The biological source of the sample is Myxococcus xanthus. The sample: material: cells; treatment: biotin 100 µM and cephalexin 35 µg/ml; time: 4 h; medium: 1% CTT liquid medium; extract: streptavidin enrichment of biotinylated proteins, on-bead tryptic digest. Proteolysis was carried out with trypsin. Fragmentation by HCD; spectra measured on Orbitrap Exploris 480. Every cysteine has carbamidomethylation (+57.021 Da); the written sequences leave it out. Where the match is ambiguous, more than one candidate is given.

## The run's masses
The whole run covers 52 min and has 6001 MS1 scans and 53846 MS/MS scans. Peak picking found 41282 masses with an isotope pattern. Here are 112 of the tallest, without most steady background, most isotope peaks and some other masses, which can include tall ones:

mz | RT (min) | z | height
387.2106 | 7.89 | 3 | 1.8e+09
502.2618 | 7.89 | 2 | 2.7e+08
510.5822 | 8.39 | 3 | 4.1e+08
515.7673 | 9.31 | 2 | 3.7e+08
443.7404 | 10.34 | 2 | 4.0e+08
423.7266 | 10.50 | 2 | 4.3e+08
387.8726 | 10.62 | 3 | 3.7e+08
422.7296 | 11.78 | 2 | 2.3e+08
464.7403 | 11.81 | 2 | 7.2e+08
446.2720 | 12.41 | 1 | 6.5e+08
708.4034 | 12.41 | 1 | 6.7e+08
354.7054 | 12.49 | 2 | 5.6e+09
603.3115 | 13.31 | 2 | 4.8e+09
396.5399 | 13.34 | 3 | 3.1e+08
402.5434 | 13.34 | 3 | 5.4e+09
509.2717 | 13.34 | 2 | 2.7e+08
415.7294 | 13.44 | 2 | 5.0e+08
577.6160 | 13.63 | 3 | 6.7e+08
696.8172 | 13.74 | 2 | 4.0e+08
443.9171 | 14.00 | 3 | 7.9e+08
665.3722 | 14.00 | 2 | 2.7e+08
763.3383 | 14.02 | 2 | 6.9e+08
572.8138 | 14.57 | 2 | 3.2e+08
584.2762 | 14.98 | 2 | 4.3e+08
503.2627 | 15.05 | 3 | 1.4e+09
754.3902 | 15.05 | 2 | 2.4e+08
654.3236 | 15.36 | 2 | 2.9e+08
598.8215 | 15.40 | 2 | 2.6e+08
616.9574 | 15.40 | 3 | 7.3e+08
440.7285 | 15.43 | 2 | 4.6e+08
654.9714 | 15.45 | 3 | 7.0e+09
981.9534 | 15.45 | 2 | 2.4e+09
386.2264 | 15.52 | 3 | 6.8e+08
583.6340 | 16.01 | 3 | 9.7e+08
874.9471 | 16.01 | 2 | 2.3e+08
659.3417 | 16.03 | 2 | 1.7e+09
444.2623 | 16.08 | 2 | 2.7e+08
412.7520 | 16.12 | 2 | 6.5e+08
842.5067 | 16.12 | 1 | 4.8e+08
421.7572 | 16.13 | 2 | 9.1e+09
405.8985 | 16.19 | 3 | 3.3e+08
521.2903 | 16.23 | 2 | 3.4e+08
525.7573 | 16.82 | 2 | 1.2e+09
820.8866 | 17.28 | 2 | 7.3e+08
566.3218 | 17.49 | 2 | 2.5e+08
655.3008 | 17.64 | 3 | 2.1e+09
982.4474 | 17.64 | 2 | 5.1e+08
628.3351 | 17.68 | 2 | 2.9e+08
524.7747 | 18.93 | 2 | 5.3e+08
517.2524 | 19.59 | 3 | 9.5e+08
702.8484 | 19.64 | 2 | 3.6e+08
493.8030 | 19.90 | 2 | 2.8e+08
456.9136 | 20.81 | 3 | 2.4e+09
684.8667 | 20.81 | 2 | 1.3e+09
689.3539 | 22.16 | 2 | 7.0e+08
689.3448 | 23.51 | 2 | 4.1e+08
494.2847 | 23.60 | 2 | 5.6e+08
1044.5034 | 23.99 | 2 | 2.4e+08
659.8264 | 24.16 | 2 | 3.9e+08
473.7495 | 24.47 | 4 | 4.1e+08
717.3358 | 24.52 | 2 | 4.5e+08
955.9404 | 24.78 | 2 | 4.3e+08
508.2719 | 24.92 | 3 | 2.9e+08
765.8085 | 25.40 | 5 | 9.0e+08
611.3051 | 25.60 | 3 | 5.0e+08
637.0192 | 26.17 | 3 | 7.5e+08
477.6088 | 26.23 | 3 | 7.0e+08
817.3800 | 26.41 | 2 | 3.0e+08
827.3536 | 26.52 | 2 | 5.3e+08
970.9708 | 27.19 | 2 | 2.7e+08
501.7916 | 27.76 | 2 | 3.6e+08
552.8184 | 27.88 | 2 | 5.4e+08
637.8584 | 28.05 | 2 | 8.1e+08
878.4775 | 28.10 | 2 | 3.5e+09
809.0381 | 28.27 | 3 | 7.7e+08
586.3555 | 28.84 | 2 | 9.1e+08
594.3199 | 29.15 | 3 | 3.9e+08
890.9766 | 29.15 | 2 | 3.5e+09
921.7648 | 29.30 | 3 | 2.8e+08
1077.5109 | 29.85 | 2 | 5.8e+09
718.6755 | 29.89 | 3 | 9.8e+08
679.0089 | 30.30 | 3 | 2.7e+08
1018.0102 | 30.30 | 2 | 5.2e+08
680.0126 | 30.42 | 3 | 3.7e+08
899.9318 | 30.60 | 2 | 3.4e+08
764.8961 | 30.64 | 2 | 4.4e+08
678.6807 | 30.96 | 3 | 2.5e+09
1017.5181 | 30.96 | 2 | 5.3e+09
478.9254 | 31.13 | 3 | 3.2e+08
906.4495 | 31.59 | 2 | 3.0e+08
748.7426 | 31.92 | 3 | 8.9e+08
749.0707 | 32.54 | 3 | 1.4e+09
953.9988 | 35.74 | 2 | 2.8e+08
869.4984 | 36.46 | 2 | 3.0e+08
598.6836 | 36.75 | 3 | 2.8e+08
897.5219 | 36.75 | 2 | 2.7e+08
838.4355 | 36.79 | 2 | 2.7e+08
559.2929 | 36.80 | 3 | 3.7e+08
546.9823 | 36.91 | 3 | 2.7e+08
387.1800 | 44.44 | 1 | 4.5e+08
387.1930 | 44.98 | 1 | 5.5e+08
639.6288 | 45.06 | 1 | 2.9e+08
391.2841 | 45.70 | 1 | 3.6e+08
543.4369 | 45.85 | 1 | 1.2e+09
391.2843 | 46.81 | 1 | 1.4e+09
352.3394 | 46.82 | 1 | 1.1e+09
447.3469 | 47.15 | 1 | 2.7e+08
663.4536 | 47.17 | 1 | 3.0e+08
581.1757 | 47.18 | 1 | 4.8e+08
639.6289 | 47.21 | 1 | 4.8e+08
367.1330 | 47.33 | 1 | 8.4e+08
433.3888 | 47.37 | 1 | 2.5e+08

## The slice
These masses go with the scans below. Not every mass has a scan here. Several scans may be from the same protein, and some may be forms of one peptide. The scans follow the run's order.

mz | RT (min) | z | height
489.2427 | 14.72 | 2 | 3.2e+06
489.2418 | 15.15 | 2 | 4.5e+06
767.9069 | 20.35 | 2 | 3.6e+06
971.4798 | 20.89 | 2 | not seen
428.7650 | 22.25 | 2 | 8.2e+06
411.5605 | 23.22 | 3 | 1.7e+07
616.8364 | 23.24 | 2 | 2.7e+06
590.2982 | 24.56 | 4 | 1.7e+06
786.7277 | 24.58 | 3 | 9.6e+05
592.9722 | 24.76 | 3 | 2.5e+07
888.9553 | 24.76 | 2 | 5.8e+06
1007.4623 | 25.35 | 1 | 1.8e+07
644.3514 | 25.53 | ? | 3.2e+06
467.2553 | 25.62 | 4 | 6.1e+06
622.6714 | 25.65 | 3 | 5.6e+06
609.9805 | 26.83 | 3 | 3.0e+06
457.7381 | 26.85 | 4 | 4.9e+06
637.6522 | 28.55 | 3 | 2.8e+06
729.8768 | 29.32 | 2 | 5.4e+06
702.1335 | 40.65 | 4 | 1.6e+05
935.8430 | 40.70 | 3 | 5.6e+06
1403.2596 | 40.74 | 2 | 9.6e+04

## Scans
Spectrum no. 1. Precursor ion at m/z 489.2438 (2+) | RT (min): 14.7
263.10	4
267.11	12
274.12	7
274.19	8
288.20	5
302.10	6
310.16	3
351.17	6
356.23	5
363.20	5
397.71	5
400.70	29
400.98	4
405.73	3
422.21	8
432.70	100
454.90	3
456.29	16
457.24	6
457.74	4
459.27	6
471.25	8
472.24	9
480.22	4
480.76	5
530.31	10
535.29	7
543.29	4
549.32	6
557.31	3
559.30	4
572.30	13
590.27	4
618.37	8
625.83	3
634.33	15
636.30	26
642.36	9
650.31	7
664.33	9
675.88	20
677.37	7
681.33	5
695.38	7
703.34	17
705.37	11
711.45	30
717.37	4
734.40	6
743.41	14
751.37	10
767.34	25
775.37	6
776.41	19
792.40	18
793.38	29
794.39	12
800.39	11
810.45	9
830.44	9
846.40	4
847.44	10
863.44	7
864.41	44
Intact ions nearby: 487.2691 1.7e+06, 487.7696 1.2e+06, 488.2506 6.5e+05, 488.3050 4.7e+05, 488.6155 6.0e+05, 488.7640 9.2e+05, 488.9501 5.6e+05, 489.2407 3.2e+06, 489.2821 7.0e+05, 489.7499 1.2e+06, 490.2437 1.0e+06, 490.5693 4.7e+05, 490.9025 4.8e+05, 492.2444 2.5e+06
Peak identities: 351.17 y3 +GM[Oxidation]K, 480.22 y4 +E, 636.30 y6 +GV, 767.34 y7 +M, 864.41 y8 +P, 432.70 y8++, 572.30 y6-CH4SO, 703.34 y7-CH4SO, 400.70 y8-CH4SO++, 457.24 parent-CH4SO++
Top candidate: IPMGVEGM[Oxidation]K, probability 99%
Probably co-isolated: ADDFANAVR (2+, m/z 489.73): 274.19 y2, 302.10 b3, 459.27 y4, 530.31 y5, 677.37 y6, 792.40 y7

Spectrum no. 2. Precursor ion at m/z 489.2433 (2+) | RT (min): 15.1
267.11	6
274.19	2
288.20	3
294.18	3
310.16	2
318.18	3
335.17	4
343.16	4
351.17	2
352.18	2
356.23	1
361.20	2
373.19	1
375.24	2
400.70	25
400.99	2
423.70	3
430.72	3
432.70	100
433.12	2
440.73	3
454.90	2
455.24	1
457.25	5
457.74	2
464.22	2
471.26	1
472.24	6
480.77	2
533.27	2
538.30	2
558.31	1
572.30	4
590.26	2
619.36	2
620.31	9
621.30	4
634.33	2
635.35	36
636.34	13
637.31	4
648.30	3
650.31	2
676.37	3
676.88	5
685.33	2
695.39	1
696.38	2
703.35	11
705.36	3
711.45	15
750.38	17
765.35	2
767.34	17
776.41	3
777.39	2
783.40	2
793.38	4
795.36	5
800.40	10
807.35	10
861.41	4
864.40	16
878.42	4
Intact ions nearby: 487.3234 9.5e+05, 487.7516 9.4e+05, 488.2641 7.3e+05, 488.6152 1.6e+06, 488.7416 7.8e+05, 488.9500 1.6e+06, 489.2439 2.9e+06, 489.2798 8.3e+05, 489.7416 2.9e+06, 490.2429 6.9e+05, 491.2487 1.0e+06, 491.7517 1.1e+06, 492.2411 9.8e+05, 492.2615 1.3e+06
The same precursor as scan 1 and at about the same time. A modification may sit on another residue here, which would move the fragments between the two sites. Shared peaks include scan 1's y7, y8 and y8++.
Peak identities: 335.17 y3 +GMK, 464.22 y4 +E, 620.31 y6 +GV, 767.34 y7 +M[Oxidation], 864.40 y8 +P, 432.70 y8++, 703.35 y7-CH4SO, 800.40 y8-CH4SO, 400.70 y8-CH4SO++, 423.70 y8-H2O++, 294.18 b3-CH4SO, 636.34 b7-CH4SO, 457.25 parent-CH4SO++, 343.16 int GVEG
Top candidate: IPM[Oxidation]GVEGMK, probability 99%

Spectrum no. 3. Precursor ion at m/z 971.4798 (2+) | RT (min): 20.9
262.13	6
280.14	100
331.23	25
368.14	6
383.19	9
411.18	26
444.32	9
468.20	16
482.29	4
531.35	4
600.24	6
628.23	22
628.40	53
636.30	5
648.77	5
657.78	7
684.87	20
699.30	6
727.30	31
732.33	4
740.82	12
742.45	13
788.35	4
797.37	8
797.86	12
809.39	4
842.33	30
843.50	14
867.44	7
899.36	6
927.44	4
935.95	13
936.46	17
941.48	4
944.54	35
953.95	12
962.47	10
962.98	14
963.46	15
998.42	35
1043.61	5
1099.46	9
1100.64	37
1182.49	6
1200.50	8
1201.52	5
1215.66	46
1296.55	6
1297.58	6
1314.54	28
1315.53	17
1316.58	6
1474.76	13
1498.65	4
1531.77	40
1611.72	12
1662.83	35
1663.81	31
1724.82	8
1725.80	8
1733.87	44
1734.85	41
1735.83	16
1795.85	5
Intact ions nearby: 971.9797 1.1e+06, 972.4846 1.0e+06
Peak identities: 331.23 y3 +LAK, 444.32 y4 +L, 531.35 y5 +S, 628.40 y6 +P, 742.45 y7 +N, 843.50 y8 +T, 944.54 y9 +T, 1043.61 y10 +V, 1100.64 y11 +G, 1215.66 y12 +D, 1474.76 y14 +CV, 1531.77 y15 +G, 1662.83 y16 +M, 1733.87 y17 +A, 867.44 y17++, 935.95 y18++ +H, 280.14 b3 +AHA, 411.18 b4 +M, 468.20 b5 +G, 628.23 b6 +C, 727.30 b7 +V, 842.33 b8 +D, 899.36 b9 +G, 998.42 b10 +V, 1099.46 b11 +T, 1200.50 b12 +T, 1314.54 b13 +N, 657.78 b13++, 1498.65 b15 +PS, 1611.72 b16 +L, 1724.82 b17 +L, 1795.85 b18 +A, 927.44 y18-NH3++, 262.13 b3-H2O, 1182.49 b12-H2O, 1296.55 b13-H2O, 648.77 b13-H2O++, 740.82 b15-H2O++, 797.37 b16-H2O++, 797.86 b16-NH3++, 383.19 a4, 600.24 a6, 962.47 parent-H2O++, 962.98 parent-NH3++, 482.29 int PSLLA, 936.46 y18++ iso1
Top candidate: AHAMGCVDGVTTNPSLLAK, probability 99%

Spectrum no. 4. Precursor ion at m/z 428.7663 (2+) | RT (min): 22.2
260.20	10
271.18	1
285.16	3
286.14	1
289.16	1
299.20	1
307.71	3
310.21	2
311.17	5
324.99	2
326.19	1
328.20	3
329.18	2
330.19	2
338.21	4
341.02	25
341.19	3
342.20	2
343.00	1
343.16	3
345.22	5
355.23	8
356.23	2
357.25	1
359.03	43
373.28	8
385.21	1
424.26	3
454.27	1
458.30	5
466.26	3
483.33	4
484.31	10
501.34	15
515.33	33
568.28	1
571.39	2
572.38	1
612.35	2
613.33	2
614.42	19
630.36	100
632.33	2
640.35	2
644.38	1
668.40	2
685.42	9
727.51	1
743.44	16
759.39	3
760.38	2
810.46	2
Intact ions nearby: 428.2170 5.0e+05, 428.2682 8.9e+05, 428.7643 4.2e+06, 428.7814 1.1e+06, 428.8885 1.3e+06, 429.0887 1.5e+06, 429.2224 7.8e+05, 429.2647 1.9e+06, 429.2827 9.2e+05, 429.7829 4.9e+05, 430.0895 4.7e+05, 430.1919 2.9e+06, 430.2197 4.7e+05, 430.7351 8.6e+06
Peak identities: 345.22 y3 +GIR, 458.30 y4 +L, 515.33 y5 +G, 630.36 y6 +D, 743.44 y7 +I, 342.20 b3 +LID, 271.18 y2-NH3, 328.20 y3-NH3, 612.35 y6-H2O, 613.33 y6-NH3, 286.14 int IDG, 343.16 int DGLG
Top candidate: LIDGLGIR, probability 99%

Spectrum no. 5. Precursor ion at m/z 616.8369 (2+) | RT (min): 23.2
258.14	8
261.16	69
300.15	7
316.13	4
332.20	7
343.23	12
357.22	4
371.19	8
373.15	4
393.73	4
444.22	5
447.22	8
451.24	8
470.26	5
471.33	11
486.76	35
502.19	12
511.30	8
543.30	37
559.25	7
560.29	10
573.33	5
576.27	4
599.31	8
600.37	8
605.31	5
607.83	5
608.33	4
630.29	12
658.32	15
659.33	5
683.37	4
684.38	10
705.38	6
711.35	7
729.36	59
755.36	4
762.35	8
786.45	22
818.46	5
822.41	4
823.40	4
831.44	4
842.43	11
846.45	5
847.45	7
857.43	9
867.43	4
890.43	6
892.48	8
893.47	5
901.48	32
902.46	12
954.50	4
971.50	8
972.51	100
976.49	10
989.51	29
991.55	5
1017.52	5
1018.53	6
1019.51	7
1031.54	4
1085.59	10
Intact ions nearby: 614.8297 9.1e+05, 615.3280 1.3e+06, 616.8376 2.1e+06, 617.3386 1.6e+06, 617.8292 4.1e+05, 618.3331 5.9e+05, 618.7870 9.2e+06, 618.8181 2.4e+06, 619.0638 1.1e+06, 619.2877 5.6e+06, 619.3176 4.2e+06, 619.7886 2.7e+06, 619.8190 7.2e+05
Peak identities: 343.23 y3 +VPK, 471.33 y4 +K, 600.37 y5 +E, 786.45 y6 +W, 393.73 y6++, 901.48 y7 +D, 451.24 y7++, 972.51 y8 +A, 486.76 y8++, 1085.59 y9 +L, 543.30 y9++, 261.16 b2 +FL, 332.20 b3 +A, 447.22 b4 +D, 762.35 b6 +WE, 890.43 b7 +K, 989.51 b8 +V, 954.50 y8-H2O, 971.50 b8-H2O, 607.83 parent-H2O++, 608.33 parent-NH3++, 258.14 int EK, 300.15 int LAD, 316.13 int WE, 373.15 int ADW, 502.19 int ADWE, 559.25 int DWEK
Top candidate: FLADWEKVPK, probability 99%

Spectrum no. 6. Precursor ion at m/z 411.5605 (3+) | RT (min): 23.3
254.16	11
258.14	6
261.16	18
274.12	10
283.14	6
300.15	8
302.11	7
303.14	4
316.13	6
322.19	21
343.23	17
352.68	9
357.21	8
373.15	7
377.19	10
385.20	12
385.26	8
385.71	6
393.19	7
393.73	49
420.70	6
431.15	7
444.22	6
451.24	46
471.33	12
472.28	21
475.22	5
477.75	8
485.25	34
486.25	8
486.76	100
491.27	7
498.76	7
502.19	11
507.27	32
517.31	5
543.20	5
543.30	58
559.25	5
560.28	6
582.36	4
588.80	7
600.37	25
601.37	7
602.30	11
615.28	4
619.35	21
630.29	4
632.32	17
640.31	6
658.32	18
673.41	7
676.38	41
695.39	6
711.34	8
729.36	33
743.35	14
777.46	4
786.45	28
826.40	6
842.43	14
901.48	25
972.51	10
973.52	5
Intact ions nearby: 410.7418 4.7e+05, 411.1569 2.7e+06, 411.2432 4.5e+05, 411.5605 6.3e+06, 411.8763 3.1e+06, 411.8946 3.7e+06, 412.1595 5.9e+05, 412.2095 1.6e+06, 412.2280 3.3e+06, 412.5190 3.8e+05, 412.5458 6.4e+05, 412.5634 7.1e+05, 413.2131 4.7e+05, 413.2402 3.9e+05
The same neutral mass as scan 5, in a different charge state and at about the same time. Recurring here: scan 5's y5, y6, y6++, y7, y7++, y8, y8++ and y9++.
Peak identities: 343.23 y3 +VPK, 600.37 y5 +EK, 786.45 y6 +W, 393.73 y6++, 901.48 y7 +D, 451.24 y7++, 972.51 y8 +A, 486.76 y8++, 543.30 y9++ +L, 261.16 b2 +FL, 582.36 y5-H2O, 477.75 y8-H2O++, 486.25 b8-H2O++, 258.14 int EK, 274.12 int DW-CO, 300.15 int LAD, 302.11 int DW, 316.13 int WE, 357.21 int EKV, 373.15 int ADW, 431.15 int DWE, 444.22 int WEK, 502.19 int ADWE, 559.25 int DWEK
Top candidate: FLADWEKVPK, probability 99%
Probably co-isolated: GYRPQFYFR (3+, m/z 411.88): 322.19 y2, 377.19 b3, 485.25 y3, 602.30 b5, 632.32 y4

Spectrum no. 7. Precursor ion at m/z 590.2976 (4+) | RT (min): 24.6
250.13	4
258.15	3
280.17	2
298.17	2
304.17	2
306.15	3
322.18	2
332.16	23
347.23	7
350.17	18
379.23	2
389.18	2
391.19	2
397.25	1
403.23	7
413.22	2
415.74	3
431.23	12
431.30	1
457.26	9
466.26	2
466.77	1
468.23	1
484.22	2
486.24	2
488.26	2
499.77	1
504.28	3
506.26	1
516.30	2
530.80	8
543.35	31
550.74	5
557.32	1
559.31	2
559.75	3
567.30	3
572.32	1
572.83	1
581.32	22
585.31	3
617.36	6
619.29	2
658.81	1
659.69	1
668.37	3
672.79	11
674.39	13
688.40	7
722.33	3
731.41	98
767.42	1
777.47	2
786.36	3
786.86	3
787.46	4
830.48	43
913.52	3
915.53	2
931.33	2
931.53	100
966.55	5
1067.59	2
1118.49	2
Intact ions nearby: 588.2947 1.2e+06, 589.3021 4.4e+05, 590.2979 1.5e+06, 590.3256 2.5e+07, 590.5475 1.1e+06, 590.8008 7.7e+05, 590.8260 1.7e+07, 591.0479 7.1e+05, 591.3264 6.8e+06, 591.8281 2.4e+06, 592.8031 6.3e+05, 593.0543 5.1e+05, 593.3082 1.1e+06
Peak identities: 304.17 y2 +ER, 391.19 y3 +S, 504.28 y4 +L, 617.36 y5 +L, 688.40 y6 +A, 787.46 y7 +V, 915.53 y8 +Q, 572.32 y10++ +EV, 1118.49 b10, 559.75 b10++, 672.79 b12++ +PE, 722.33 b13++ +V, 786.36 b14++ +Q, 550.74 b10-H2O++, 786.86 b14++ iso1
Top candidate: FRTHESDTGSPEVQVALLSER, probability 90%
Probably co-isolated: TFTVGMPVTVK (2+, m/z 590.33): 347.23 y3, 350.17 b3, 506.26 b5, 543.35 y5, 674.39 y6, 731.41 y7, 830.48 y8, 931.53 y9

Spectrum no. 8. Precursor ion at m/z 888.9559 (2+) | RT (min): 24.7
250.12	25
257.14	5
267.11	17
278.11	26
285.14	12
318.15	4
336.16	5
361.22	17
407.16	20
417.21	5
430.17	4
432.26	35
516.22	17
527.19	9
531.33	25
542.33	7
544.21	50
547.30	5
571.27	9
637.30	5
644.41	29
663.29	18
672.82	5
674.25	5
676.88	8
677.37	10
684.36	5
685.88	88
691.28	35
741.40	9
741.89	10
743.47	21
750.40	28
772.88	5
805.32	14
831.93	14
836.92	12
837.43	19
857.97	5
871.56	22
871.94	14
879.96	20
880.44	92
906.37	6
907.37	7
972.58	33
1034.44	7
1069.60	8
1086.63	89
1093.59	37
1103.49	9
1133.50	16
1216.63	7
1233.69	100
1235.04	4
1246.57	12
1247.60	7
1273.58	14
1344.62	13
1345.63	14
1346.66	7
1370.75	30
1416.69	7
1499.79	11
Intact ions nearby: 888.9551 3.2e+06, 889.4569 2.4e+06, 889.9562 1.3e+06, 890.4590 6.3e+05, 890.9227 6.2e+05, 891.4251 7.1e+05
Peak identities: 361.22 y3 +SVR, 432.26 y4 +A, 531.33 y5 +V, 644.41 y6 +L, 743.47 y7 +V, 972.58 y9 +TQ, 1086.63 y10 +N, 1233.69 y11 +F, 1370.75 y12 +H, 685.88 y12++, 1499.79 y13 +E, 750.40 y13++, 831.93 y14++ +Y, 278.11 b2 +NY, 407.16 b3 +E, 544.21 b4 +H, 691.28 b5 +F, 805.32 b6 +N, 906.37 b7 +T, 1034.44 b8 +Q, 1133.50 b9 +V, 1246.57 b10 +L, 1345.63 b11 +V, 1416.69 b12 +A, 1069.60 y10-NH3, 676.88 y12-H2O++, 677.37 y12-NH3++, 741.40 y13-H2O++, 741.89 y13-NH3++, 527.19 b4-NH3, 674.25 b5-NH3, 250.12 a2, 516.22 a4, 663.29 a5, 879.96 parent-H2O++, 880.44 parent-NH3++, 257.14 int HF-CO, 267.11 int EH, 285.14 int HF, 430.17 int YEH, 907.37 b7 iso1
Top candidate: NYEHFNTQVLVASVR, probability 99%

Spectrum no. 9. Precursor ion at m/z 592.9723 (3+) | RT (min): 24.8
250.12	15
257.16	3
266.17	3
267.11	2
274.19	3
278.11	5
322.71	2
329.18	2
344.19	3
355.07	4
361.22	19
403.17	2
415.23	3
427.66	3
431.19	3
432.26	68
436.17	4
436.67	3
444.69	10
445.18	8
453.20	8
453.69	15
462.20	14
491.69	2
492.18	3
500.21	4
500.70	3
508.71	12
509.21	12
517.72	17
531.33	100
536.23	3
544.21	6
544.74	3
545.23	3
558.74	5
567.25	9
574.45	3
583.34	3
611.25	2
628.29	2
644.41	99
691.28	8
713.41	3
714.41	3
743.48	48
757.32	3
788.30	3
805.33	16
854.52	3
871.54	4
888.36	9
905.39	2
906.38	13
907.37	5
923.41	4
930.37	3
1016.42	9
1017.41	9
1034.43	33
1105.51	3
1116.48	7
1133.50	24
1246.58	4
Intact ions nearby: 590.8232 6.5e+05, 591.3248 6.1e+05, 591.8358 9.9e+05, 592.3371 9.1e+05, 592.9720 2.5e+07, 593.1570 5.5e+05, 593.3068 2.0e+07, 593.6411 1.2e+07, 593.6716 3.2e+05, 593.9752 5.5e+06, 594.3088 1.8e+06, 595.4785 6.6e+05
The same neutral mass as scan 8, at another charge and at about the same time. Recurring here: scan 8's b8, b9, b10, y3, y4, y5, y6 and y7.
Peak identities: 274.19 y2 +VR, 361.22 y3 +S, 432.26 y4 +A, 531.33 y5 +V, 266.17 y5++, 644.41 y6 +L, 322.71 y6++, 743.48 y7 +V, 871.54 y8 +Q, 278.11 b2 +NY, 544.21 b4 +EH, 691.28 b5 +F, 805.33 b6 +N, 403.17 b6++, 906.38 b7 +T, 453.69 b7++, 1034.43 b8 +Q, 517.72 b8++, 1133.50 b9 +V, 567.25 b9++, 1246.58 b10 +L, 257.16 y2-NH3, 344.19 y3-NH3, 415.23 y4-NH3, 788.30 b6-NH3, 888.36 b7-H2O, 444.69 b7-H2O++, 445.18 b7-NH3++, 1016.42 b8-H2O, 1017.41 b8-NH3, 508.71 b8-H2O++, 509.21 b8-NH3++, 1116.48 b9-NH3, 558.74 b9-NH3++, 250.12 a2, 1105.51 a9, 267.11 int EH, 329.18 int TQV
Top candidate: NYEHFNTQVLVASVR, probability 99%

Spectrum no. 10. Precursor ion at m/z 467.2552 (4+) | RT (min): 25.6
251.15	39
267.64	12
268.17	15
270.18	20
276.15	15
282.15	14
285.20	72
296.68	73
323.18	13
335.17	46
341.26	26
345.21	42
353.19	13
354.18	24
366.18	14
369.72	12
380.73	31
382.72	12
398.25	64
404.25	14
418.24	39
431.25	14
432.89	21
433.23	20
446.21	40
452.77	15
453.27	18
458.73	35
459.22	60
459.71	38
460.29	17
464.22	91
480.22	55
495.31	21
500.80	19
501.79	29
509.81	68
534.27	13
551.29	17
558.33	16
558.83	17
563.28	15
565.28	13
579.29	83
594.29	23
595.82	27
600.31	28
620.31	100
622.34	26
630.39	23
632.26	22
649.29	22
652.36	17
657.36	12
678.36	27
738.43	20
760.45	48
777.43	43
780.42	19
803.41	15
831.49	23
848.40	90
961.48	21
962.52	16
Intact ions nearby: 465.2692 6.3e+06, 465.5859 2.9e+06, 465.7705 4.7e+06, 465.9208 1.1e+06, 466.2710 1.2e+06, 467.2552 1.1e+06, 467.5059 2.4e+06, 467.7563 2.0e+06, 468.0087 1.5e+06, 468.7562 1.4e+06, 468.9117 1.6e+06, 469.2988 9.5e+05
Relative to scan 2, this peptide measures about 888.52 Da heavier. The peaks in common include that scan's y3, y4 and y6.
Peak identities: 335.17 y3 +GMK, 464.22 y4 +E, 563.28 y5 +V, 282.15 y5++, 620.31 y6 +G, 848.40 y8 +PM, 961.48 y9 +I, 251.15 b2 +IH, 366.18 b3 +D, 480.22 b4 +N, 579.29 b5 +V, 678.36 b6 +V, 777.43 b7 +V, 453.27 b8++ +K, 509.81 b9++ +I, 558.33 b10++ +P, 652.36 b12++ +MG, 446.21 y4-H2O, 500.80 b9-H2O++, 551.29 a5, 341.26 int VKI, 558.83 b10++ iso1
Top candidate: IHDNVVVKIPMGVEGMK, probability 99%

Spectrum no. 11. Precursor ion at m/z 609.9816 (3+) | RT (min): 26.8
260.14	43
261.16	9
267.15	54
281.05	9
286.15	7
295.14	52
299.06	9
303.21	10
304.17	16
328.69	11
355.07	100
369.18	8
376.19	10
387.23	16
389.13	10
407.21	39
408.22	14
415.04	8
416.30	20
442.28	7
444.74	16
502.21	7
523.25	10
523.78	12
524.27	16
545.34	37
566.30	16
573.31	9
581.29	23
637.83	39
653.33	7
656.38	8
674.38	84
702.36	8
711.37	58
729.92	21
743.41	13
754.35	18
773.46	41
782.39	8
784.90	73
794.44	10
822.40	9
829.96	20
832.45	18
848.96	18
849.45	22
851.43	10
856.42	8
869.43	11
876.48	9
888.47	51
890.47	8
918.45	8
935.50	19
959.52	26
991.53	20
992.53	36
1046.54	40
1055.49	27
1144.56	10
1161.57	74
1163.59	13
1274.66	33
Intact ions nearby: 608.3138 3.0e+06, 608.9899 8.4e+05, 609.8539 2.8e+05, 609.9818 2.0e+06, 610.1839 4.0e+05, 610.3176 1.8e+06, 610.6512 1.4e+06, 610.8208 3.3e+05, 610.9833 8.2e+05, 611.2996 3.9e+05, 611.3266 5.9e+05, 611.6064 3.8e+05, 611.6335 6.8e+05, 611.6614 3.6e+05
Peak identities: 303.21 y2 +RK, 416.30 y3 +I, 545.34 y4 +E, 674.38 y5 +E, 773.46 y6 +V, 387.23 y6++, 888.47 y7 +D, 444.74 y7++, 959.52 y8 +A, 1046.54 y9 +S, 523.78 y9++, 1161.57 y10 +D, 581.29 y10++, 1274.66 y11 +I, 637.83 y11++, 711.37 y12++ +F, 784.90 y13++ +F, 848.96 y14++ +K, 566.30 y14+++, 260.14 b2 +MK, 407.21 b3 +F, 782.39 b6 +FID, 869.43 b7 +S, 1055.49 b9 +AD, 656.38 y5-H2O, 328.69 y5-H2O++, 1144.56 y10-NH3, 702.36 y12-H2O++, 267.15 int FF-CO, 295.14 int FF, 376.19 int FID, 389.13 int DSAD, 523.25 int FFID, 849.45 y14++ iso1
Top candidate: MKFFIDSADVEEIRK, probability 99%

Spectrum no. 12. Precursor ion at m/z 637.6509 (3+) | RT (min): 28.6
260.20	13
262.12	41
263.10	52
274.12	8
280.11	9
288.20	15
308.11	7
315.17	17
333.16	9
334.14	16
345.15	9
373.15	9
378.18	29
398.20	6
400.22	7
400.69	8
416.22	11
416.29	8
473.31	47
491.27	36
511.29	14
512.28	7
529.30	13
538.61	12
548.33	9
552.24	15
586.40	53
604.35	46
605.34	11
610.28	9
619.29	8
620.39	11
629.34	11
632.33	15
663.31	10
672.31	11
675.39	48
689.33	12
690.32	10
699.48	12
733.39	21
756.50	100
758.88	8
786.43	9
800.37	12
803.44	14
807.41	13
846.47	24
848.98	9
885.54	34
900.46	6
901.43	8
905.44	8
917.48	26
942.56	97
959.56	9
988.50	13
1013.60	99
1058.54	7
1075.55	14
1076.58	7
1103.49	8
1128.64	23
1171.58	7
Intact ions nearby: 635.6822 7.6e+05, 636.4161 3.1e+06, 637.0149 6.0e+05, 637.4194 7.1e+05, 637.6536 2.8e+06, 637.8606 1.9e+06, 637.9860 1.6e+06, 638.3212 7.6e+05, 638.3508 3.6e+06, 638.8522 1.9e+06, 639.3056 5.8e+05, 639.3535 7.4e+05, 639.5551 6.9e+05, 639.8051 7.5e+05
Peak identities: 378.18 y3 +CAK, 491.27 y4 +L, 604.35 y5 +L, 675.39 y6 +A, 803.44 y7 +Q, 917.48 y8 +N, 1075.55 y10 +SA, 905.44 y16++, 315.17 b3 +TNV, 416.22 b4 +T, 529.30 b5 +L, 689.33 b6 +C, 786.43 y7-NH3, 900.46 y8-NH3, 1058.54 y10-NH3, 398.20 b4-H2O, 511.29 b5-H2O, 512.28 b5-NH3, 672.31 b6-NH3
Top candidate: TNVTLCFSANQALLCAK, probability 99%
Probably co-isolated: FNAGEGIIGGVLK (2+, m/z 637.86): 260.20 y2, 262.12 b2, 333.16 b3, 416.29 y4, 473.31 y5, 586.40 y6, 699.48 y7, 756.50 y8, 885.54 y9, 942.56 y10, 1013.60 y11

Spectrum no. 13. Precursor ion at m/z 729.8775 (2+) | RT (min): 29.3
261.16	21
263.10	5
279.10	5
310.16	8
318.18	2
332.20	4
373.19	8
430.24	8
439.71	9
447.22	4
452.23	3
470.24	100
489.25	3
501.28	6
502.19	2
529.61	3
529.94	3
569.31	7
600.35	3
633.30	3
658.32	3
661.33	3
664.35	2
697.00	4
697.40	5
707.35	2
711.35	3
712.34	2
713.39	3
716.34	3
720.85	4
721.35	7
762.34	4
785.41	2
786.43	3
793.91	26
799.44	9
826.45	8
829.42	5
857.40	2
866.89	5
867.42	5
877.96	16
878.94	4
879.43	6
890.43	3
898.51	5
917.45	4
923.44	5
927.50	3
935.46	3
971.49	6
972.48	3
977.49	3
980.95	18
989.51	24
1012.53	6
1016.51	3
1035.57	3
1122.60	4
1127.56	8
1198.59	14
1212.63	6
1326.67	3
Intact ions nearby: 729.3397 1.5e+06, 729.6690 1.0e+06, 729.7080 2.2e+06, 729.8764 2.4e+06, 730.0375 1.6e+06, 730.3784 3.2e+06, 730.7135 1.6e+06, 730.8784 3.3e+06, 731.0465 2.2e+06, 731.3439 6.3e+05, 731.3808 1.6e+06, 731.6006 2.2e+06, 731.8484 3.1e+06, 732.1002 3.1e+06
Peak identities: no ion series assigned
Top candidate: no peptide assigned

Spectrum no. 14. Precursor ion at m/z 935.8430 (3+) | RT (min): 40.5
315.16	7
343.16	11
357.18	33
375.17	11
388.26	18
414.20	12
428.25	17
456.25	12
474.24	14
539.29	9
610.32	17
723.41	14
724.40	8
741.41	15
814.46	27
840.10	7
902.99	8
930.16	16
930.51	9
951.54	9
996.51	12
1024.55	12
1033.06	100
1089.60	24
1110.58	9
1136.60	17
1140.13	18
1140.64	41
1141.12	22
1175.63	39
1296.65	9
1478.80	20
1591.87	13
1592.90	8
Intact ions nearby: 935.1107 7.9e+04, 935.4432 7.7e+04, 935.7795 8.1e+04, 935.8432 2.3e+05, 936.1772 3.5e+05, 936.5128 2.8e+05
Peak identities: 388.26 y4, 814.46 y8, 951.54 y9 +H, 1136.60 y11 +AN, 1478.80 y14 +TQL, 1591.87 y15 +I, 902.99 y17++ +NV, 1033.06 y19++ +PY, 1089.60 y20++ +L, 1140.13 y21++ +T, 1175.63 y22++ +A, 357.18 b4, 456.25 b5 +V, 741.41 b8 +ATL, 996.51 b19++, 1024.55 y19-NH3++, 610.32 b7-H2O, 723.41 b8-H2O, 428.25 a5, 930.16 parent-NH3+++, 343.16 int GADV, 375.17 int PYN, 474.24 int PYNV
Top candidate: LGADVATLPYNVITQLANHPLTDAGIK, probability 90%

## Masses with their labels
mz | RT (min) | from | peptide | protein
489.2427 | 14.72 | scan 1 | IPMGVEGM[Oxidation]K | tal
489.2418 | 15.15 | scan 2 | IPM[Oxidation]GVEGMK | tal
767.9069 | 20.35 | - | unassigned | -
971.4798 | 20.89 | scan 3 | AHAMGCVDGVTTNPSLLAK | tal
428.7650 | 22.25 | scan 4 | LIDGLGIR | rpsO
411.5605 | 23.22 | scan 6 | FLADWEKVPK | tal
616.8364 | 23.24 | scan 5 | FLADWEKVPK | tal
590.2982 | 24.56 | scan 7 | FRTHESDTGSPEVQVALLSER | rpsO
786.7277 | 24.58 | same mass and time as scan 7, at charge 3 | FRTHESDTGSPEVQVALLSER | rpsO
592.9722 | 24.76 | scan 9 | NYEHFNTQVLVASVR | tal
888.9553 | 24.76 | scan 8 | NYEHFNTQVLVASVR | tal
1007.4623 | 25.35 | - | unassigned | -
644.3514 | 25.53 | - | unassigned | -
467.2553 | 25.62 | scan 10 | IHDNVVVKIPMGVEGMK | tal
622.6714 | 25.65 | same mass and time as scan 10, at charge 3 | IHDNVVVKIPMGVEGMK | tal
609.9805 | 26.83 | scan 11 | MKFFIDSADVEEIRK | tal
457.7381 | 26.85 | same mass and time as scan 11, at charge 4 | MKFFIDSADVEEIRK | tal
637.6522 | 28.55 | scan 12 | TNVTLCFSANQALLCAK | tal
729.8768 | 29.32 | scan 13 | unassigned | -
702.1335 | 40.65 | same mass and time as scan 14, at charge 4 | LGADVATLPYNVITQLANHPLTDAGIK | tal
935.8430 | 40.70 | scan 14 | LGADVATLPYNVITQLANHPLTDAGIK | tal
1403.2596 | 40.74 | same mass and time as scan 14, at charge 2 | LGADVATLPYNVITQLANHPLTDAGIK | tal

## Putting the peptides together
- Scans 1, 2, 3, 5, 6, 8, 9, 10, 11, 12 and 14: 8 peptides of Probable transaldolase (tal, Q1CZW4). These scans cover residues 1-34, 76-92, 104-120, 153-167, 178-204 and 206-215 of its 223 residues.
- Scans 4 and 7: 2 peptides of Small ribosomal subunit protein uS15 (rpsO, Q1DAM2). These scans cover residues 15-35 and 81-88 of its 89 residues.